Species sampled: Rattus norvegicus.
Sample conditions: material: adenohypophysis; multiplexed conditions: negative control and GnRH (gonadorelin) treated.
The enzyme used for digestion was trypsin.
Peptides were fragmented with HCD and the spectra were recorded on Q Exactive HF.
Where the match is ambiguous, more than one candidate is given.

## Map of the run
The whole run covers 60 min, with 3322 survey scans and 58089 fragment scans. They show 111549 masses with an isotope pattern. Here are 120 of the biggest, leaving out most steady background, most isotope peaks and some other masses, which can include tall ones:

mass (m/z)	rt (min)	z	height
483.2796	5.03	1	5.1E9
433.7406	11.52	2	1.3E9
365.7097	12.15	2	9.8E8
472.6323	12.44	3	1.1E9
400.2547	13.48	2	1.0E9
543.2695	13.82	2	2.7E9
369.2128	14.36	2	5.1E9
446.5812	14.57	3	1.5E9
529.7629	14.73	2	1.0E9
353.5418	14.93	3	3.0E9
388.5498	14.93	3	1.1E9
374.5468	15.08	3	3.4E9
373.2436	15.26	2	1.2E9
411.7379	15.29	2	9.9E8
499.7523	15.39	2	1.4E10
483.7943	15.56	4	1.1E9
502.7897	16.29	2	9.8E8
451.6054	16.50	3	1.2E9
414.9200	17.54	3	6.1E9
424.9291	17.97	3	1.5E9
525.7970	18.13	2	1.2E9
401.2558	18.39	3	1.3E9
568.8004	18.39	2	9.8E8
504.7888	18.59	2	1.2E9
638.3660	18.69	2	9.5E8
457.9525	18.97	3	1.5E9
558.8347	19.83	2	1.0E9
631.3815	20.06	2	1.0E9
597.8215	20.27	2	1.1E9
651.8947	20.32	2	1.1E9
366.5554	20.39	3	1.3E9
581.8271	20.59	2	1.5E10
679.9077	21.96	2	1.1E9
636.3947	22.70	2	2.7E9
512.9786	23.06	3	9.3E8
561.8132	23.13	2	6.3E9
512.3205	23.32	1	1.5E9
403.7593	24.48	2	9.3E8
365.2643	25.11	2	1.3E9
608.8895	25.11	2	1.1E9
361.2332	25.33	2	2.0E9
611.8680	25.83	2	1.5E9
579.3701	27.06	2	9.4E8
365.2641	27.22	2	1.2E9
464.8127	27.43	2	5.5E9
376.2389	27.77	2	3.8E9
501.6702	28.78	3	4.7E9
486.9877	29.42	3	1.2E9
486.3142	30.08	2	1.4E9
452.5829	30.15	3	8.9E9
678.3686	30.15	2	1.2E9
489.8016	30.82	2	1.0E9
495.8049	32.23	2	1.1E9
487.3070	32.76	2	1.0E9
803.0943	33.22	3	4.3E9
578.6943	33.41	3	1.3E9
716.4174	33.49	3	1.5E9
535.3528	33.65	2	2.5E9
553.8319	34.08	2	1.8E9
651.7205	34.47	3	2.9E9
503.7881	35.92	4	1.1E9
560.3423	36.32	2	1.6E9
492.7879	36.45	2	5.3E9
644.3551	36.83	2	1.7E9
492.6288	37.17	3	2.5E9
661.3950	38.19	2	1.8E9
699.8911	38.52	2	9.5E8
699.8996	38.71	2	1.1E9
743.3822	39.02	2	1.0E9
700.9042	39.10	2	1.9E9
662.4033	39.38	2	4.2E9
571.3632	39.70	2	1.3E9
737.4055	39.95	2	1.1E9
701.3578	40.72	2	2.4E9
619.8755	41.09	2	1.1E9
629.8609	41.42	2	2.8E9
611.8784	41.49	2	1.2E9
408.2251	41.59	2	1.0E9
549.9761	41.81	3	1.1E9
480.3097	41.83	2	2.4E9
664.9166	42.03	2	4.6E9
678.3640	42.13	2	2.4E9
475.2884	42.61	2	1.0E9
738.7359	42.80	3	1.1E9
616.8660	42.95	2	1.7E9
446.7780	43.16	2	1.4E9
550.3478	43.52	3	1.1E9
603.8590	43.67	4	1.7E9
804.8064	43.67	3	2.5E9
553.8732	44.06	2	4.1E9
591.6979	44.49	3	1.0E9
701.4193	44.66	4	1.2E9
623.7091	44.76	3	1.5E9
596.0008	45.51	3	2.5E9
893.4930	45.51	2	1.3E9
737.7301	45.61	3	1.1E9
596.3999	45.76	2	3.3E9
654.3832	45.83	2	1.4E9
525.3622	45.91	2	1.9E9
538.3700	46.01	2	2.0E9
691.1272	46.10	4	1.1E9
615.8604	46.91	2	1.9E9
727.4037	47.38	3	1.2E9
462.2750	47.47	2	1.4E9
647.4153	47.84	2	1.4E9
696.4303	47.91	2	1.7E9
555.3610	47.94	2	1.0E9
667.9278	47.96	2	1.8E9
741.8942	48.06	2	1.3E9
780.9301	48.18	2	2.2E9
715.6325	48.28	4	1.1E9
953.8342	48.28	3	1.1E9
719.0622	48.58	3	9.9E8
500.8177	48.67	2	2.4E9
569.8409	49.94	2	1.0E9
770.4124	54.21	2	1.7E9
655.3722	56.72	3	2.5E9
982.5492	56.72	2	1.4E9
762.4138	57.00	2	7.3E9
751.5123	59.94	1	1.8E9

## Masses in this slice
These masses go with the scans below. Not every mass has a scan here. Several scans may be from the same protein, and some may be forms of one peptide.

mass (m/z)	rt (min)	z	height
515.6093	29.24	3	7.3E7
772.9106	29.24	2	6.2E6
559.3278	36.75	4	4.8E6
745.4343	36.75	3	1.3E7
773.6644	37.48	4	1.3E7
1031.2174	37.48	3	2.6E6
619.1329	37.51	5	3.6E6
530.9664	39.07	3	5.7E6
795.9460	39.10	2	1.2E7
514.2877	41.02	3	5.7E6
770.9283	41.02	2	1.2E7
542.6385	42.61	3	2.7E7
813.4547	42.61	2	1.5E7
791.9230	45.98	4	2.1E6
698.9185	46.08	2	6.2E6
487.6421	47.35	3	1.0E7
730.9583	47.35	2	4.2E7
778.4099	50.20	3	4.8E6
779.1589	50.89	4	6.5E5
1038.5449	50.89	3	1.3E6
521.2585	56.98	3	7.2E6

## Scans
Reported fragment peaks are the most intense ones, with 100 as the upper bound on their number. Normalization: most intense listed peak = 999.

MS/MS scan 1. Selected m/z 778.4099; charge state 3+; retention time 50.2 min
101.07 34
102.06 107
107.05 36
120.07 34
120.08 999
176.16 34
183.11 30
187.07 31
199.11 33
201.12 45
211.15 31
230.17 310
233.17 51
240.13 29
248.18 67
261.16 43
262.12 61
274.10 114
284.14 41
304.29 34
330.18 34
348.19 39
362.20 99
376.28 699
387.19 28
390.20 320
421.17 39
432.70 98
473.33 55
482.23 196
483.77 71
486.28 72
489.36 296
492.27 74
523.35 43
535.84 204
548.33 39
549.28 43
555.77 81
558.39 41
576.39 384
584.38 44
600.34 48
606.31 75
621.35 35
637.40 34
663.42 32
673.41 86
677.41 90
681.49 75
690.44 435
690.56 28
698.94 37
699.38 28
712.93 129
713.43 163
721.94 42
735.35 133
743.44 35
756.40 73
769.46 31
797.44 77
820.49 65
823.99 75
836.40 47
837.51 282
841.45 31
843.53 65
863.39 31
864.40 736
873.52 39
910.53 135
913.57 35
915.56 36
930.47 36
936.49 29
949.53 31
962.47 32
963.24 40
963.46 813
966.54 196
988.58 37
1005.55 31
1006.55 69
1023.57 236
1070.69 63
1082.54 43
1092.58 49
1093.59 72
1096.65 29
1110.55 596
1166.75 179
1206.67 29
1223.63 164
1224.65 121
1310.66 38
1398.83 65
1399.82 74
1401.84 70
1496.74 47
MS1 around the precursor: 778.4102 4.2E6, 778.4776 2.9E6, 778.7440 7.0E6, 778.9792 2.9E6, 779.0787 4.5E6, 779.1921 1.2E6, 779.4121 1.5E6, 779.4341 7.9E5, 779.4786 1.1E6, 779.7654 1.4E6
Best hit: (tmt)-FDGGEEVFLSGEFNSLK(tmt), confident, 99%
From: 2,4-dienoyl-CoA reductase [(3E)-enoyl-CoA-producing], mitochondrial (Decr1, Q64591)
Assigned peaks:
376.28: y1
489.36: y2
576.39: y3
690.44: y4
837.51: y5
966.54: y6
483.77: y6²⁺
1023.57: y7
492.27: b2
606.31: b4
735.35: b5
864.40: b6
963.46: b7
1110.55: b8
1223.63: b9
1310.66: b10
1496.74: b12
558.39: y3-H2O
673.41: y4-NH3
820.49: y5-NH3
949.53: y6-NH3
1005.55: y7-H2O
1006.55: y7-NH3
1092.58: y8-H2O
1093.59: y8-NH3
1206.67: y9-NH3
836.40: a6
1082.54: a8
183.11: LS-H2O internal
187.07: GE internal
201.12: LS internal
233.17: FL-CO internal
261.16: FL internal
262.12: FN internal
274.10: SGE internal
330.18: FLS-H2O internal
348.19: FLS internal
421.17: SGEF internal
102.06: immonium E
120.08: immonium F
230.17: whole tag

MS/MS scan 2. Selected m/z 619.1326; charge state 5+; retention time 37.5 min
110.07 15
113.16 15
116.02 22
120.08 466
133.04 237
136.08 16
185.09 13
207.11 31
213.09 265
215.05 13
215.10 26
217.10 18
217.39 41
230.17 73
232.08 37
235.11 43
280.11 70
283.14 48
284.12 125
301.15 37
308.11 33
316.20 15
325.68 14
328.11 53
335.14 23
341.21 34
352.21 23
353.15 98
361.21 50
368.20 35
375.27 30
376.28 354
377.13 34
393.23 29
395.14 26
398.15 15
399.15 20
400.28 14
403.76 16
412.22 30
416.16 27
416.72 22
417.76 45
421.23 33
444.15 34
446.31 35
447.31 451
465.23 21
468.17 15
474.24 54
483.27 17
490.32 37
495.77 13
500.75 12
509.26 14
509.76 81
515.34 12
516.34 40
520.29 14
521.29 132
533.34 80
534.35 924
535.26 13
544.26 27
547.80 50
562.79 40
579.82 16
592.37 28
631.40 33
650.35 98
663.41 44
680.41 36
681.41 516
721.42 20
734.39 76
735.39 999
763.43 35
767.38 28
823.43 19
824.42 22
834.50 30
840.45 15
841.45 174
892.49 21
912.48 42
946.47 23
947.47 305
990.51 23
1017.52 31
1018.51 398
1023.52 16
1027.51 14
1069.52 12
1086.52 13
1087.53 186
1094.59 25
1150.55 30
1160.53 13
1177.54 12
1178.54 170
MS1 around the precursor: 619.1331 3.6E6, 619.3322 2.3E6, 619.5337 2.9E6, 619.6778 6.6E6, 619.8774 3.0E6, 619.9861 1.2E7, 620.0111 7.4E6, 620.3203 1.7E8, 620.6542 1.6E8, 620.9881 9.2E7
Best hit: (tmt)-K(tmt)ENC(cam)PAC(cam)SQLPQNIQFSPSAK(tmt), probable, 90%
From: NEDD8-activating enzyme E1 catalytic subunit (Uba3, Q99MI7)
Assigned peaks:
376.28: y1
447.31: y2
534.35: y3
631.40: y4
316.20: y4²⁺
495.77: b4²⁺
579.82: b6²⁺
767.38: b9²⁺
516.34: y3-H2O
416.16: PAC(cam)S internal
120.08: immonium F
133.04: immonium C(cam)
230.17: whole tag

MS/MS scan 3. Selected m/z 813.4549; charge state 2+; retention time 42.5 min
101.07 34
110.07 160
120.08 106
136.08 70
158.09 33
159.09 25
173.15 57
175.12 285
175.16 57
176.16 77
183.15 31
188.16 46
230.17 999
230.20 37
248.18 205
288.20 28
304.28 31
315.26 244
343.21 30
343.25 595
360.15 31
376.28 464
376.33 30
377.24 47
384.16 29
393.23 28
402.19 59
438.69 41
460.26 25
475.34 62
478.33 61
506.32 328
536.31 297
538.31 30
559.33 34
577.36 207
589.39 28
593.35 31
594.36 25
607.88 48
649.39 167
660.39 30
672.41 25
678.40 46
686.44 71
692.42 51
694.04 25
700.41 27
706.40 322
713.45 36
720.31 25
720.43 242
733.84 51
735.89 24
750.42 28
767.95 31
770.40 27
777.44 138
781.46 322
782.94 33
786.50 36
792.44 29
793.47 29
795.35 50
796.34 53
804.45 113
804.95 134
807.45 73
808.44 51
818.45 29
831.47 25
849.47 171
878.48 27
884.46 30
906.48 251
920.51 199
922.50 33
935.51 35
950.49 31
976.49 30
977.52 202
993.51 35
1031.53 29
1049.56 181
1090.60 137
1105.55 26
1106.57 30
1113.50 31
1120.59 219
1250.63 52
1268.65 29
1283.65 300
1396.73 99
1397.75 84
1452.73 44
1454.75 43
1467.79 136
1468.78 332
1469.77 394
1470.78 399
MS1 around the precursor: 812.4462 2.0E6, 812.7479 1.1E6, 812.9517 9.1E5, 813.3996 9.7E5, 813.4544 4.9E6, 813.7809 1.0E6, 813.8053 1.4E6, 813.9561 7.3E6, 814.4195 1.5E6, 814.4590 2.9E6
Best hit: (tmt)-LYAEAEALC(cam)K(tmt), confident, 99%
From: BRO1 domain-containing protein BROX (Brox, Q4V8K5)
Assigned peaks:
376.28: y1
536.31: y2
649.39: y3
720.43: y4
849.47: y5
920.51: y6
1049.56: y7
1120.59: y8
1283.65: y9
343.25: b1
506.32: b2
577.36: b3
706.40: b4
777.44: b5
906.48: b6
977.52: b7
1090.60: b8
1250.63: b9
831.47: y5-H2O
1031.53: y7-H2O
315.26: a1
478.33: a2
678.40: a4
878.48: a6
804.45: parent-H2O²⁺
804.95: parent-NH3²⁺
136.08: immonium Y
230.17: whole tag

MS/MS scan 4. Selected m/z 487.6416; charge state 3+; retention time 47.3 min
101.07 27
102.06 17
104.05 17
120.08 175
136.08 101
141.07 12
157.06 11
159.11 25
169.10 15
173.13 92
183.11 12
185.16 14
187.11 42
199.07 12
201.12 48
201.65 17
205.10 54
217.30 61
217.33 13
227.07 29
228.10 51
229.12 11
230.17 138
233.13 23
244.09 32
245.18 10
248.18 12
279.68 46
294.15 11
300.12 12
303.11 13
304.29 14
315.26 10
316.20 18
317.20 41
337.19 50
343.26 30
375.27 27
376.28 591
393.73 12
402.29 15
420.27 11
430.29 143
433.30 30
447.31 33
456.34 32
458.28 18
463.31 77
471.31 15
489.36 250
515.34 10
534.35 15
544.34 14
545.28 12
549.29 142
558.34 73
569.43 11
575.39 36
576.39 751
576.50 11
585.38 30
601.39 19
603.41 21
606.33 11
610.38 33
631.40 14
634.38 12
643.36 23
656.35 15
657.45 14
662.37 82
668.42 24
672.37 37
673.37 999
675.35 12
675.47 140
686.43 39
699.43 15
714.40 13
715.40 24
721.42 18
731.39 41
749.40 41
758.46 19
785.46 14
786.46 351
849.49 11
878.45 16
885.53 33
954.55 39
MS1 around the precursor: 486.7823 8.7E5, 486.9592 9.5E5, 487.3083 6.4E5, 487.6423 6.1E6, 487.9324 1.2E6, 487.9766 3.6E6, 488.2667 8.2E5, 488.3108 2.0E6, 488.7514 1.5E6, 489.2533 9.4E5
Best hit: (tmt)-SIQDLVSLK(tmt), confident, 99%
From: SEC63 homolog, protein translocation regulator (Sec63, A0A8I5ZYJ9)
Assigned peaks:
376.28: y1
489.36: y2
245.18: y2²⁺
576.39: y3
317.20: b1
430.29: b2
558.34: b3
673.37: b4
786.46: b5
885.53: b6
657.45: y4-H2O
656.35: b4-NH3
954.55: b7-H2O
402.29: a2
758.46: a5
159.11: VS-CO internal
169.10: VS-H2O internal
173.13: SL-CO internal
183.11: SL-H2O internal
187.11: VS internal
201.12: SL internal
229.12: DL internal
244.09: QD internal
101.07: immonium Q
230.17: whole tag

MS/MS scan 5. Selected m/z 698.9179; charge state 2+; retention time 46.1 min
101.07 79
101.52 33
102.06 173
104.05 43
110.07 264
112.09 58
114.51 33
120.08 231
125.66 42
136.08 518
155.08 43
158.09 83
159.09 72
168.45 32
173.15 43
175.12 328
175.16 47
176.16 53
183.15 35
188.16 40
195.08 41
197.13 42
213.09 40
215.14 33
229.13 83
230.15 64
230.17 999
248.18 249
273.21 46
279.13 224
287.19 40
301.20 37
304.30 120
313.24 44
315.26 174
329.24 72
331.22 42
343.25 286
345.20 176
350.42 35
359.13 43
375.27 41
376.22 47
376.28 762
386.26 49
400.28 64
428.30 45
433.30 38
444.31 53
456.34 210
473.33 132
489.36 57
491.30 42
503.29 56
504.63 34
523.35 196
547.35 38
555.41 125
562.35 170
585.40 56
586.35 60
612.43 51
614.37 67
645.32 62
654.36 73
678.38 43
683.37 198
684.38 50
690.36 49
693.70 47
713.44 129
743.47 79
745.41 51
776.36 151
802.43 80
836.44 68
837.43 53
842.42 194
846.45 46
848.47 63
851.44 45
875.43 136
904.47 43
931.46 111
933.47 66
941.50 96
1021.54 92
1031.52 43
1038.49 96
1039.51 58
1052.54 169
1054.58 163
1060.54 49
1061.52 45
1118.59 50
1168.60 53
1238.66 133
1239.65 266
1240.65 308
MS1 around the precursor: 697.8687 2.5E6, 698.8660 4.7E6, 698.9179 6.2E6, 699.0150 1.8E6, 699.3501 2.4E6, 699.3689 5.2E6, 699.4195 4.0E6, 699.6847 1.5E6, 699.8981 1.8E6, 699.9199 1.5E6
Best hit: (tmt)-ILVGMYDK(tmt), confident, 99%
From: Breast cancer anti-estrogen resistance protein 1 (Bcar1, Q63767)
Assigned peaks:
376.28: y1
491.30: y2
654.36: y3
842.42: y5
941.50: y6
1054.58: y7
343.25: b1
456.34: b2
555.41: b3
612.43: b4
743.47: b5
315.26: a1
104.05: immonium M
136.08: immonium Y
230.17: whole tag

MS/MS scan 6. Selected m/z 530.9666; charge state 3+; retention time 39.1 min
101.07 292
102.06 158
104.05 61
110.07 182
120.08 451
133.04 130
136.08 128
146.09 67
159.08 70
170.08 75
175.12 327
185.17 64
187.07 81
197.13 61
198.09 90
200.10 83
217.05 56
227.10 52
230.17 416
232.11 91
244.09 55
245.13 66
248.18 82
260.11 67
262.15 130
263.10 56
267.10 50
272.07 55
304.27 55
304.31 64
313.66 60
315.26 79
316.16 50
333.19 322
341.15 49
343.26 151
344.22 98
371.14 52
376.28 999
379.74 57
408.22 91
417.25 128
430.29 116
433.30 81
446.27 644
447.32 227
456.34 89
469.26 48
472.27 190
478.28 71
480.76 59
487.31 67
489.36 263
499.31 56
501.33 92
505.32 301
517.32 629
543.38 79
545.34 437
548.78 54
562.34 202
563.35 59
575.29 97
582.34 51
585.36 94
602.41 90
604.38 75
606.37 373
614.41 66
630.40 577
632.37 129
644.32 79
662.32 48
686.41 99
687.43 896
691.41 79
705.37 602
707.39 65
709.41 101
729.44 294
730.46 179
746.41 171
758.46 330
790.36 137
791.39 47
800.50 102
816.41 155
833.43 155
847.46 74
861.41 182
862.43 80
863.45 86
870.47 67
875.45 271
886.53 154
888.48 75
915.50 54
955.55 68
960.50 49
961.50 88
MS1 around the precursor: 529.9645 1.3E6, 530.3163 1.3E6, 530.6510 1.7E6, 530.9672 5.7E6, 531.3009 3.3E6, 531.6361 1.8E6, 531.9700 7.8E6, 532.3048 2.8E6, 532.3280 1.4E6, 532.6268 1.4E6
Best hit: (tmt)-LSSLGAQC(cam)VIASR, confident, 99%
From: 2,4-dienoyl-CoA reductase [(3E)-enoyl-CoA-producing], mitochondrial (Decr1, Q64591)
Assigned peaks:
175.12: y1
262.15: y2
333.19: y3
446.27: y4
545.34: y5
705.37: y6
833.43: y7
961.50: y9
343.26: b1
430.29: b2
517.32: b3
630.40: b4
687.43: b5
758.46: b6
886.53: b7
245.13: y2-NH3
316.16: y3-NH3
816.41: y7-NH3
408.22: y7-H2O²⁺
499.31: b3-H2O
315.26: a1
602.41: a4
101.07: immonium Q
133.04: immonium C(cam)
230.17: whole tag

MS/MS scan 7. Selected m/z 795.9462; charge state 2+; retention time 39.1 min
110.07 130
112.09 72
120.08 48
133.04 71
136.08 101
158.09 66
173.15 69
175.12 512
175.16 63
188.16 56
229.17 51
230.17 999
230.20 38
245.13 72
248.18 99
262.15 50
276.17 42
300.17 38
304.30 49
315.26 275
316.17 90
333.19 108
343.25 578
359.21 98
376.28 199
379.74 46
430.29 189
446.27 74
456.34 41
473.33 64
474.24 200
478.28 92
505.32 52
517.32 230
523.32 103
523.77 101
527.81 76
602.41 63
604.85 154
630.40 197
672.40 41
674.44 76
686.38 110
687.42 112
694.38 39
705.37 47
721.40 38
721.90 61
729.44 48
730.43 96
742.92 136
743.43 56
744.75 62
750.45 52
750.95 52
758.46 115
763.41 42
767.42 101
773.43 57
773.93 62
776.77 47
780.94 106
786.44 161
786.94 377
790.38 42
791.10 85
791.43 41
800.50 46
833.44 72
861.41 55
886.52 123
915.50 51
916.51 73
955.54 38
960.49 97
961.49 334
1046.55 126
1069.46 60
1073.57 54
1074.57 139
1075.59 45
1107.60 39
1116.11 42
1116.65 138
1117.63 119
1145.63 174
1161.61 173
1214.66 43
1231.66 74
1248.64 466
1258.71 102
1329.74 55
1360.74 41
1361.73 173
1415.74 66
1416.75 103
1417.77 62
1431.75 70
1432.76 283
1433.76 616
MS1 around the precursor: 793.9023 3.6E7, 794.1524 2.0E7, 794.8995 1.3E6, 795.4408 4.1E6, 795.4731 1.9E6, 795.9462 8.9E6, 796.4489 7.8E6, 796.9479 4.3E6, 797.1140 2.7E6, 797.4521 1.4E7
Same neutral mass as scan 6, at another charge and at about the same time. Shared peaks include scan 6's b7, y1, y2, y3, y4, y6, y7 and y9.
Best hit: (tmt)-LSSLGAQC(cam)VIASR, confident, 99%
From: 2,4-dienoyl-CoA reductase [(3E)-enoyl-CoA-producing], mitochondrial (Decr1, Q64591)
Assigned peaks:
175.12: y1
262.15: y2
333.19: y3
446.27: y4
705.37: y6
833.44: y7
961.49: y9
1074.57: y10
1161.61: y11
1248.64: y12
343.25: b1
430.29: b2
517.32: b3
630.40: b4
687.42: b5
758.46: b6
886.52: b7
1046.55: b8
1145.63: b9
1258.71: b10
1329.74: b11
158.09: y1-NH3
245.13: y2-NH3
316.17: y3-NH3
315.26: a1
602.41: a4
1117.63: a9
786.94: parent-H2O²⁺
112.09: immonium R-NH3
133.04: immonium C(cam)
230.17: whole tag

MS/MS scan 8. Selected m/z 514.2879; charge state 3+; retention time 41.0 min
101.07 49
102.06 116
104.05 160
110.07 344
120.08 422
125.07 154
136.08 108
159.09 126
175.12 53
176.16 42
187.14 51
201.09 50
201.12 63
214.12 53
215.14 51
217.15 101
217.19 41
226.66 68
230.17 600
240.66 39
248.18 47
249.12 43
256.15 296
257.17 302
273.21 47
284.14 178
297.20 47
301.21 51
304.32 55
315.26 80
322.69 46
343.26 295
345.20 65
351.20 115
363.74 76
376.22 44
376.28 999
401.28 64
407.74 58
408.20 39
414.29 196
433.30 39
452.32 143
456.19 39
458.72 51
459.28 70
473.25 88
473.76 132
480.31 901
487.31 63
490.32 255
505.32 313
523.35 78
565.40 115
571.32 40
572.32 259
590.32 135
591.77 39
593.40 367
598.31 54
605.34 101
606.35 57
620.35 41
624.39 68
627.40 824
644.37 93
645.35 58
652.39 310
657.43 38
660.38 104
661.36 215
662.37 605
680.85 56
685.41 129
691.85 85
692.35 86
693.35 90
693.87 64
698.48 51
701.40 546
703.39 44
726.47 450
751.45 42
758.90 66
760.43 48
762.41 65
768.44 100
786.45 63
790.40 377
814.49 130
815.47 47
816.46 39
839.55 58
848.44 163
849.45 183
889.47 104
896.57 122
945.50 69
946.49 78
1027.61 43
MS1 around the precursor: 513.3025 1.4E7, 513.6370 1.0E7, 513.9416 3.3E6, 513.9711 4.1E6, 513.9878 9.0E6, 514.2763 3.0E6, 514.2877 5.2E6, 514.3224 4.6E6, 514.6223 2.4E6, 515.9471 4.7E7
Best hit: (tmt)-QTMAEVFEK(tmt), confident, 99%
From: SEC63 homolog, protein translocation regulator (Sec63, A0A8I5ZYJ9)
Assigned peaks:
376.28: y1
505.32: y2
652.39: y3
751.45: y4
459.28: b2
590.32: b3
661.36: b4
790.40: b5
889.47: b6
487.31: y2-H2O
101.07: immonium Q
102.06: immonium E
104.05: immonium M
120.08: immonium F
230.17: whole tag
Another precursor seems to contribute: (tmt)-LHIPWGDNK(tmt) (3+, m/z 513.30): b2 480.31, y2 490.32, b3 593.40, y4 662.37, y5 848.44, y6 945.50

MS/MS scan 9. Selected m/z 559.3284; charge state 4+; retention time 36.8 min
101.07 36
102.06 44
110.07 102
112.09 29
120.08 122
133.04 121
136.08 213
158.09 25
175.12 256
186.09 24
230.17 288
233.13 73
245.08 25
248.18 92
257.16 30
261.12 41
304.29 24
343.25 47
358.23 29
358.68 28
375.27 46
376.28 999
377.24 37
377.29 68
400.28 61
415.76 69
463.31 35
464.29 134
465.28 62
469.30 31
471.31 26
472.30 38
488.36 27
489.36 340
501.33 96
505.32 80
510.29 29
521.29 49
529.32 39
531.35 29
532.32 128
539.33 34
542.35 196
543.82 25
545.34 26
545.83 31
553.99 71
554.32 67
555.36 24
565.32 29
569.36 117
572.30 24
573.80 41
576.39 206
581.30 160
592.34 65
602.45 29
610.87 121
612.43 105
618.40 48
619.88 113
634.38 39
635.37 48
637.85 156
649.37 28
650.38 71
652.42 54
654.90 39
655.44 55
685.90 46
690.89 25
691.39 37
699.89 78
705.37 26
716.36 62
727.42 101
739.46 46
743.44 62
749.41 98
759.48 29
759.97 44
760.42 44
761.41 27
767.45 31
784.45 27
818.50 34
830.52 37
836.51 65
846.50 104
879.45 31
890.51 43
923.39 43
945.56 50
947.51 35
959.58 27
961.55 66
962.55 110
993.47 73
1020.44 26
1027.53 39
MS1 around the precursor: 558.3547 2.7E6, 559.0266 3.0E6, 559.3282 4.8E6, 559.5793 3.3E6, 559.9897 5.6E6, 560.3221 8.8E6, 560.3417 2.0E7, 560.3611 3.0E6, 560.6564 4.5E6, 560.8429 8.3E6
Best hit: (tmt)-K(tmt)NEPPLTC(cam)PYSLK(tmt), confident, 99%
From: SEC63 homolog, protein translocation regulator (Sec63, A0A8I5ZYJ9)
Assigned peaks:
376.28: y1
489.36: y2
576.39: y3
739.46: y4
836.51: y5
830.52: b3
415.76: b3²⁺
464.29: b4²⁺
569.36: b6²⁺
619.88: b7²⁺
699.89: b8²⁺
818.50: y5-H2O
610.87: b7-H2O²⁺
690.89: b8-H2O²⁺
102.06: immonium E
133.04: immonium C(cam)
136.08: immonium Y
230.17: whole tag
691.39: b8-H2O²⁺ iso1
Another precursor seems to contribute: (tmt)-VAAALPGMESTQDR (3+, m/z 558.96): y1 175.12, b2 400.28, b3 471.31, b4 542.35, b5 655.44, y8 923.39

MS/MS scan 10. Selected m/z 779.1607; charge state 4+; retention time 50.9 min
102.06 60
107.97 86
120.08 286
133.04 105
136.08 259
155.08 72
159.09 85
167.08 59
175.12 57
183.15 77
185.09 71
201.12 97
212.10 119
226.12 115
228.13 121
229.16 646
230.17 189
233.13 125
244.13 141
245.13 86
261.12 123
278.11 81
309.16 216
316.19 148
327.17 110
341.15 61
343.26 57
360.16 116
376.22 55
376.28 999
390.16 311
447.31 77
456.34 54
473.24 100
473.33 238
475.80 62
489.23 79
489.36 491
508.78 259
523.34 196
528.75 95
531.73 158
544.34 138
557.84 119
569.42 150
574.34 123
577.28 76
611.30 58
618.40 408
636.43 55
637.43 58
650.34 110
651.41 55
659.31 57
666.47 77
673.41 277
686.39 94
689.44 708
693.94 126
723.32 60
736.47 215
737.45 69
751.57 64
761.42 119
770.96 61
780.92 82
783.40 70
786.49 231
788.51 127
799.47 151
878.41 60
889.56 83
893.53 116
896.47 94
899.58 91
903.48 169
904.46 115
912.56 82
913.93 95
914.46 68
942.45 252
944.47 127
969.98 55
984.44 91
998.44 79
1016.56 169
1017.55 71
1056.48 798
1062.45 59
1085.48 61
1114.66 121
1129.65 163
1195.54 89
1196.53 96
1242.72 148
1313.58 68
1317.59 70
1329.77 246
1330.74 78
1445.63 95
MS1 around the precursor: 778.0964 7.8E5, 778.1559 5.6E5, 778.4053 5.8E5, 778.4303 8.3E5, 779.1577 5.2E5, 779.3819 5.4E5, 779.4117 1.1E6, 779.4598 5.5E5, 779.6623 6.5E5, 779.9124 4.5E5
Best hit: (tmt)-EYQEYNPYEVLNLDPGATVAEIK(tmt), confident, 99%
From: SEC63 homolog, protein translocation regulator (Sec63, A0A8I5ZYJ9)
Assigned peaks:
376.28: y1
489.36: y2
618.40: y3
689.44: y4
788.51: y5
889.56: y6
1114.66: y9
557.84: y9²⁺
650.34: b3
942.45: b5
1056.48: b6
1445.63: b9
226.12: PGA internal
327.17: PGAT internal
341.15: DPGA internal
390.16: PYE internal
489.23: PYEV internal
102.06: immonium E
136.08: immonium Y
230.17: whole tag

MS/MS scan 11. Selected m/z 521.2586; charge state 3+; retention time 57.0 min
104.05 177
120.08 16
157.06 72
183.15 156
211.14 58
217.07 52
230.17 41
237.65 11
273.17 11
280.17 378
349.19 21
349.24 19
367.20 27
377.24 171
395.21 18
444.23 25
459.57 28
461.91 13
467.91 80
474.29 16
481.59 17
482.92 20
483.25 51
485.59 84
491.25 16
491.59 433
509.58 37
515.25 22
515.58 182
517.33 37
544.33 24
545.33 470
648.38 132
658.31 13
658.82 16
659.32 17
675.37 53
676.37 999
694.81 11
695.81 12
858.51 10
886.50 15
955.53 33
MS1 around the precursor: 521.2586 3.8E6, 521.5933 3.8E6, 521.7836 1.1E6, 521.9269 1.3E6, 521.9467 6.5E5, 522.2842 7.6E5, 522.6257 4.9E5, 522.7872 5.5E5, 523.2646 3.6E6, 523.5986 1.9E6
Best hit: no peptide assigned

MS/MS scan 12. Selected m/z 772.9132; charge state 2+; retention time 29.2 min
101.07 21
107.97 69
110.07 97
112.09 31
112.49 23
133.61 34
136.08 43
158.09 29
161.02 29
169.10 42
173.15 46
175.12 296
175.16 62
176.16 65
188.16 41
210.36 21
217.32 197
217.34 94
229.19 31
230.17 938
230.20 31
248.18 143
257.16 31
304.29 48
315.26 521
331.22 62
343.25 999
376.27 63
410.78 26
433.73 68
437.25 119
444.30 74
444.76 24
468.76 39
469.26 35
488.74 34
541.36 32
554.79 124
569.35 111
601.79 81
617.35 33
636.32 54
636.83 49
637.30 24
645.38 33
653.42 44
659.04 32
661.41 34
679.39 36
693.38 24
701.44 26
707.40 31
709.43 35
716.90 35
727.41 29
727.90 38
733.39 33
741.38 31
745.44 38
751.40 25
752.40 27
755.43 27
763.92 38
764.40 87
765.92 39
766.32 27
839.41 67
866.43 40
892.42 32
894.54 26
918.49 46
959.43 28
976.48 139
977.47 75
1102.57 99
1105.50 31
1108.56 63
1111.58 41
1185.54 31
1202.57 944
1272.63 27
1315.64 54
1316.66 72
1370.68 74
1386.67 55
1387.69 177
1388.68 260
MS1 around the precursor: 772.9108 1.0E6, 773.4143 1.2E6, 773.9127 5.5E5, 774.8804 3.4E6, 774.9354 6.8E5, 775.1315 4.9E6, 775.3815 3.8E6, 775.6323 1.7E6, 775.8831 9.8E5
Best hit: (tmt)-LPEHC(cam)IEYVR, confident, 99%
From: NEDD8-activating enzyme E1 catalytic subunit (Uba3, Q99MI7)
Assigned peaks:
175.12: y1
437.25: y3
679.39: y5
839.41: y6
976.48: y7
488.74: y7²⁺
1105.50: y8
1202.57: y9
601.79: y9²⁺
343.25: b1
569.35: b3
866.43: b5
433.73: b5²⁺
1108.56: b7
554.79: b7²⁺
636.32: b8²⁺
1370.68: b9
158.09: y1-NH3
257.16: y2-NH3
959.43: y7-NH3
1185.54: y9-NH3
315.26: a1
541.36: a3
764.40: parent-NH3²⁺
766.32: PEHC(cam)IE internal
110.07: immonium H
112.09: immonium R-NH3
136.08: immonium Y
230.17: whole tag

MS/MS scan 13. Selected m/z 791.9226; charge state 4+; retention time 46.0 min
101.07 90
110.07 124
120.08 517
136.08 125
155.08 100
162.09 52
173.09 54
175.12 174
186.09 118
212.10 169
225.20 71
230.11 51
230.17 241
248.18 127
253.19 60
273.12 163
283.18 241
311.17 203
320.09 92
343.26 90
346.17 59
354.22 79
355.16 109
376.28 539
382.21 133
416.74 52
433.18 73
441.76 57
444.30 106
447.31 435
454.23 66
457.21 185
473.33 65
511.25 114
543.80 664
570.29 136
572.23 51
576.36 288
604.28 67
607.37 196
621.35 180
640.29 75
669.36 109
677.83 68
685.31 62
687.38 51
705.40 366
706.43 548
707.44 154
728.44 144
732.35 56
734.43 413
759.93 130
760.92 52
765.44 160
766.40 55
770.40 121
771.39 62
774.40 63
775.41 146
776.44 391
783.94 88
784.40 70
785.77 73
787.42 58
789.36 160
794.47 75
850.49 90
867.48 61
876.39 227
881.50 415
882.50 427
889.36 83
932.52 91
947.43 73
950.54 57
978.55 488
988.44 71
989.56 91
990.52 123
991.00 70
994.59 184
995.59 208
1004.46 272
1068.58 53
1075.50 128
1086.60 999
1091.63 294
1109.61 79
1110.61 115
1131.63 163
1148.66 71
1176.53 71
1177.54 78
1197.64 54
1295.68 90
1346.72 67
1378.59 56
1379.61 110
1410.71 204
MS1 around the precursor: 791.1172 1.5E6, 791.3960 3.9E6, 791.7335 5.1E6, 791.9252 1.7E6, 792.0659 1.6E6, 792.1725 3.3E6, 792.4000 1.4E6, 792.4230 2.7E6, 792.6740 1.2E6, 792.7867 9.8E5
Best hit: (tmt)-TIYVSGQIGM(ox)DPSSGQLVPGGVAEEAK(tmt), confident, 99%
From: 2-iminobutanoate/2-iminopropanoate deaminase (Rida, P52759)
Assigned peaks:
376.28: y1
447.31: y2
576.36: y3
705.40: y4
776.44: y5
932.52: y7
989.56: y8
1086.60: y9
543.80: y9²⁺
444.30: b2
607.37: b3
706.43: b4
850.49: b6
978.55: b7
1091.63: b8
1148.66: b9
1295.68: b10
1410.71: b11
687.38: y4-H2O
1068.58: y9-H2O
1131.63: b9-NH3
1346.72: b11-CH4SO
787.42: parent-H2O⁴⁺
155.08: PG internal
186.09: GQ internal
212.10: PGG internal
273.12: SGQ internal
311.17: VPGG internal
320.09: GM(ox)D internal
382.21: PGGVA internal
433.18: IGM(ox)D internal
457.21: PSSGQ internal
511.25: PGGVAE internal
570.29: PSSGQL internal
101.07: immonium Q
136.08: immonium Y
230.17: whole tag

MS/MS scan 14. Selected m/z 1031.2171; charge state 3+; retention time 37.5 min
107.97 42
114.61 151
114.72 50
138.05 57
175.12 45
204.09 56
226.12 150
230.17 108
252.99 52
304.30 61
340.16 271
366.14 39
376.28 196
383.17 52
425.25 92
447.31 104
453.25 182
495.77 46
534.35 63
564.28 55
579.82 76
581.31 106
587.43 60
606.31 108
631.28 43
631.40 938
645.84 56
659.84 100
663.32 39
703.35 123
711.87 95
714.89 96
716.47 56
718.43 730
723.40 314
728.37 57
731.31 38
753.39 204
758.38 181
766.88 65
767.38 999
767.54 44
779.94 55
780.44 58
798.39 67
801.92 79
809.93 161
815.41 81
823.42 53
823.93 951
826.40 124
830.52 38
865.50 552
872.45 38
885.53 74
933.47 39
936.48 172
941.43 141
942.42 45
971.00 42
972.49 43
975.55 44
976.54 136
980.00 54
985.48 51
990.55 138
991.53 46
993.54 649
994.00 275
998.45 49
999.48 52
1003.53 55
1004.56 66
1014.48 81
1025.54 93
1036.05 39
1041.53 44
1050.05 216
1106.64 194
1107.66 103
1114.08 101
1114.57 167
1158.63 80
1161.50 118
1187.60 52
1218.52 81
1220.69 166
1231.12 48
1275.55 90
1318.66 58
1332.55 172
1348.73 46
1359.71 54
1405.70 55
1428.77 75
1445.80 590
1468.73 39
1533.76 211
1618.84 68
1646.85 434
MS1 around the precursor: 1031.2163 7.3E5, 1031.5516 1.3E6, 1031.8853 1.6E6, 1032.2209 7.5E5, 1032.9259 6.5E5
The same neutral mass as scan 2, in a different charge state and at about the same time. Recurring here: scan 2's b4²⁺, b6²⁺, b9²⁺, y1, y2, y3 and y4.
Best hit: (tmt)-K(tmt)ENC(cam)PAC(cam)SQLPQNIQFSPSAK(tmt), confident, 99%
From: NEDD8-activating enzyme E1 catalytic subunit (Uba3, Q99MI7)
Assigned peaks:
376.28: y1
447.31: y2
534.35: y3
631.40: y4
718.43: y5
865.50: y6
993.54: y7
1106.64: y8
1220.69: y9
1348.73: y10
1445.80: y11
723.40: y11²⁺
779.94: y12²⁺
587.43: b1
716.47: b2
830.52: b3
990.55: b4
495.77: b4²⁺
1158.63: b6
579.82: b6²⁺
1318.66: b7
659.84: b7²⁺
1405.70: b8
703.35: b8²⁺
1533.76: b9
767.38: b9²⁺
1646.85: b10
823.93: b10²⁺
872.45: b11²⁺
936.48: b12²⁺
1050.05: b14²⁺
1114.08: b15²⁺
1187.60: b16²⁺
1231.12: b17²⁺
975.55: y7-H2O
976.54: y7-NH3
1428.77: y11-NH3
714.89: y11-NH3²⁺
994.00: y16-H2O²⁺
758.38: b9-H2O²⁺
815.41: b10-NH3²⁺
1041.53: b14-NH3²⁺
1618.84: a10
1025.54: parent-NH3³⁺
226.12: PQ internal
340.16: PQN internal
453.25: LPQN internal
581.31: PQNIQ internal
728.37: PQNIQF internal
230.17: whole tag
780.44: y12²⁺ iso1

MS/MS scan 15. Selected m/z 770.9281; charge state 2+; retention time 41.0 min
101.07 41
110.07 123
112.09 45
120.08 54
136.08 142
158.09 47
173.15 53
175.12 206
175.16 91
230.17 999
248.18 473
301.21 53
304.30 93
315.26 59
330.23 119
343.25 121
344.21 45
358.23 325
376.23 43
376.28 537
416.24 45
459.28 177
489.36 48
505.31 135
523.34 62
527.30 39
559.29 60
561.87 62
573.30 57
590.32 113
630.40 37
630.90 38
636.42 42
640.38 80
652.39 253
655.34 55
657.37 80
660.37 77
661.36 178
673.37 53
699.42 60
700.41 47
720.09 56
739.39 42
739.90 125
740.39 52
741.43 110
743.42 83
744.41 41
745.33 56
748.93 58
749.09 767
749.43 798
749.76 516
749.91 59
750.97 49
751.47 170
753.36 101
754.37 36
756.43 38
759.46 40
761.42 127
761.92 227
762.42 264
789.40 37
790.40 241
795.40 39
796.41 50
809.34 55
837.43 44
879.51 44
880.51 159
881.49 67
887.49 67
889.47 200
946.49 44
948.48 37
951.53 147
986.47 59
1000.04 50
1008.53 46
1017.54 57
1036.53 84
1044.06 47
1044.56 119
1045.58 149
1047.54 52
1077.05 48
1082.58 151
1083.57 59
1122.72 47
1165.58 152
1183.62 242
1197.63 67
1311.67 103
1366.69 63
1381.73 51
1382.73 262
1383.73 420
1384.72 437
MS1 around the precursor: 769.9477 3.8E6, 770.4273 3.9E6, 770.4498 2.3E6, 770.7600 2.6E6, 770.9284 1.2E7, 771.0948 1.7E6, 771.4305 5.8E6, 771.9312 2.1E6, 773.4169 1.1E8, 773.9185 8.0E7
The same neutral mass as scan 8, in a different charge state and at about the same time. The peaks in common include that scan's b2, b3, b4, b5, b6, y1, y2 and y3.
Best hit: (tmt)-QTMAEVFEK(tmt), confident, 99%
From: SEC63 homolog, protein translocation regulator (Sec63, A0A8I5ZYJ9)
Assigned peaks:
376.28: y1
505.31: y2
652.39: y3
751.47: y4
376.23: y4²⁺
880.51: y5
951.53: y6
1082.58: y7
1183.62: y8
358.23: b1
459.28: b2
590.32: b3
661.36: b4
790.40: b5
889.47: b6
1036.53: b7
1165.58: b8
330.23: a1
761.92: parent-H2O²⁺
762.42: parent-NH3²⁺
101.07: immonium Q
120.08: immonium F
230.17: whole tag

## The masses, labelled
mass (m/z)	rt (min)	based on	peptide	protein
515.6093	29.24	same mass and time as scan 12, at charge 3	(tmt)-LPEHC(cam)IEYVR	Uba3
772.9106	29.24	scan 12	(tmt)-LPEHC(cam)IEYVR	Uba3
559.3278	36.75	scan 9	(tmt)-K(tmt)NEPPLTC(cam)PYSLK(tmt)	Sec63
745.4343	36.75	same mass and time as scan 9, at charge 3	(tmt)-K(tmt)NEPPLTC(cam)PYSLK(tmt)	Sec63
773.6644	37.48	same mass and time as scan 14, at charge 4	(tmt)-K(tmt)ENC(cam)PAC(cam)SQLPQNIQFSPSAK(tmt)	Uba3
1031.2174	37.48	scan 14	(tmt)-K(tmt)ENC(cam)PAC(cam)SQLPQNIQFSPSAK(tmt)	Uba3
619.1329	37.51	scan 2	(tmt)-K(tmt)ENC(cam)PAC(cam)SQLPQNIQFSPSAK(tmt)	Uba3
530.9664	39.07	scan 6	(tmt)-LSSLGAQC(cam)VIASR	Decr1
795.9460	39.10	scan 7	(tmt)-LSSLGAQC(cam)VIASR	Decr1
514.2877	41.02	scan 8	(tmt)-QTMAEVFEK(tmt)	Sec63
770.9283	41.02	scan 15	(tmt)-QTMAEVFEK(tmt)	Sec63
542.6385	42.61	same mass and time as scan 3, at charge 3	(tmt)-LYAEAEALC(cam)K(tmt)	Brox
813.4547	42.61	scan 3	(tmt)-LYAEAEALC(cam)K(tmt)	Brox
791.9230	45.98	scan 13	(tmt)-TIYVSGQIGM(ox)DPSSGQLVPGGVAEEAK(tmt)	Rida
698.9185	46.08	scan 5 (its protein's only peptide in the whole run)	(tmt)-ILVGMYDK(tmt)	Bcar1 (rests on one peptide)
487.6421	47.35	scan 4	(tmt)-SIQDLVSLK(tmt)	Sec63
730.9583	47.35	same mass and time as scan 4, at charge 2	(tmt)-SIQDLVSLK(tmt)	Sec63
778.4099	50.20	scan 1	(tmt)-FDGGEEVFLSGEFNSLK(tmt)	Decr1
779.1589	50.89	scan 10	(tmt)-EYQEYNPYEVLNLDPGATVAEIK(tmt)	Sec63
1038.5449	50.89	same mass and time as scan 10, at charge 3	(tmt)-EYQEYNPYEVLNLDPGATVAEIK(tmt)	Sec63
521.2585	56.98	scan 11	unassigned	-

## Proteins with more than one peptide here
- Scans 1, 6 and 7: 2 peptides of 2,4-dienoyl-CoA reductase [(3E)-enoyl-CoA-producing], mitochondrial (Decr1, Q64591). These scans cover residues 79-91 and 299-315 of its 335 residues.
- Scans 2, 12 and 14: 2 peptides of NEDD8-activating enzyme E1 catalytic subunit (Uba3, Q99MI7). These scans cover residues 245-254 and 361-381 of its 462 residues.
- Scans 4, 8, 9, 10 and 15: 4 peptides of SEC63 homolog, protein translocation regulator (Sec63, A0A8I5ZYJ9). These scans cover residues 99-121, 288-300, 408-416 and 477-485 of its 760 residues.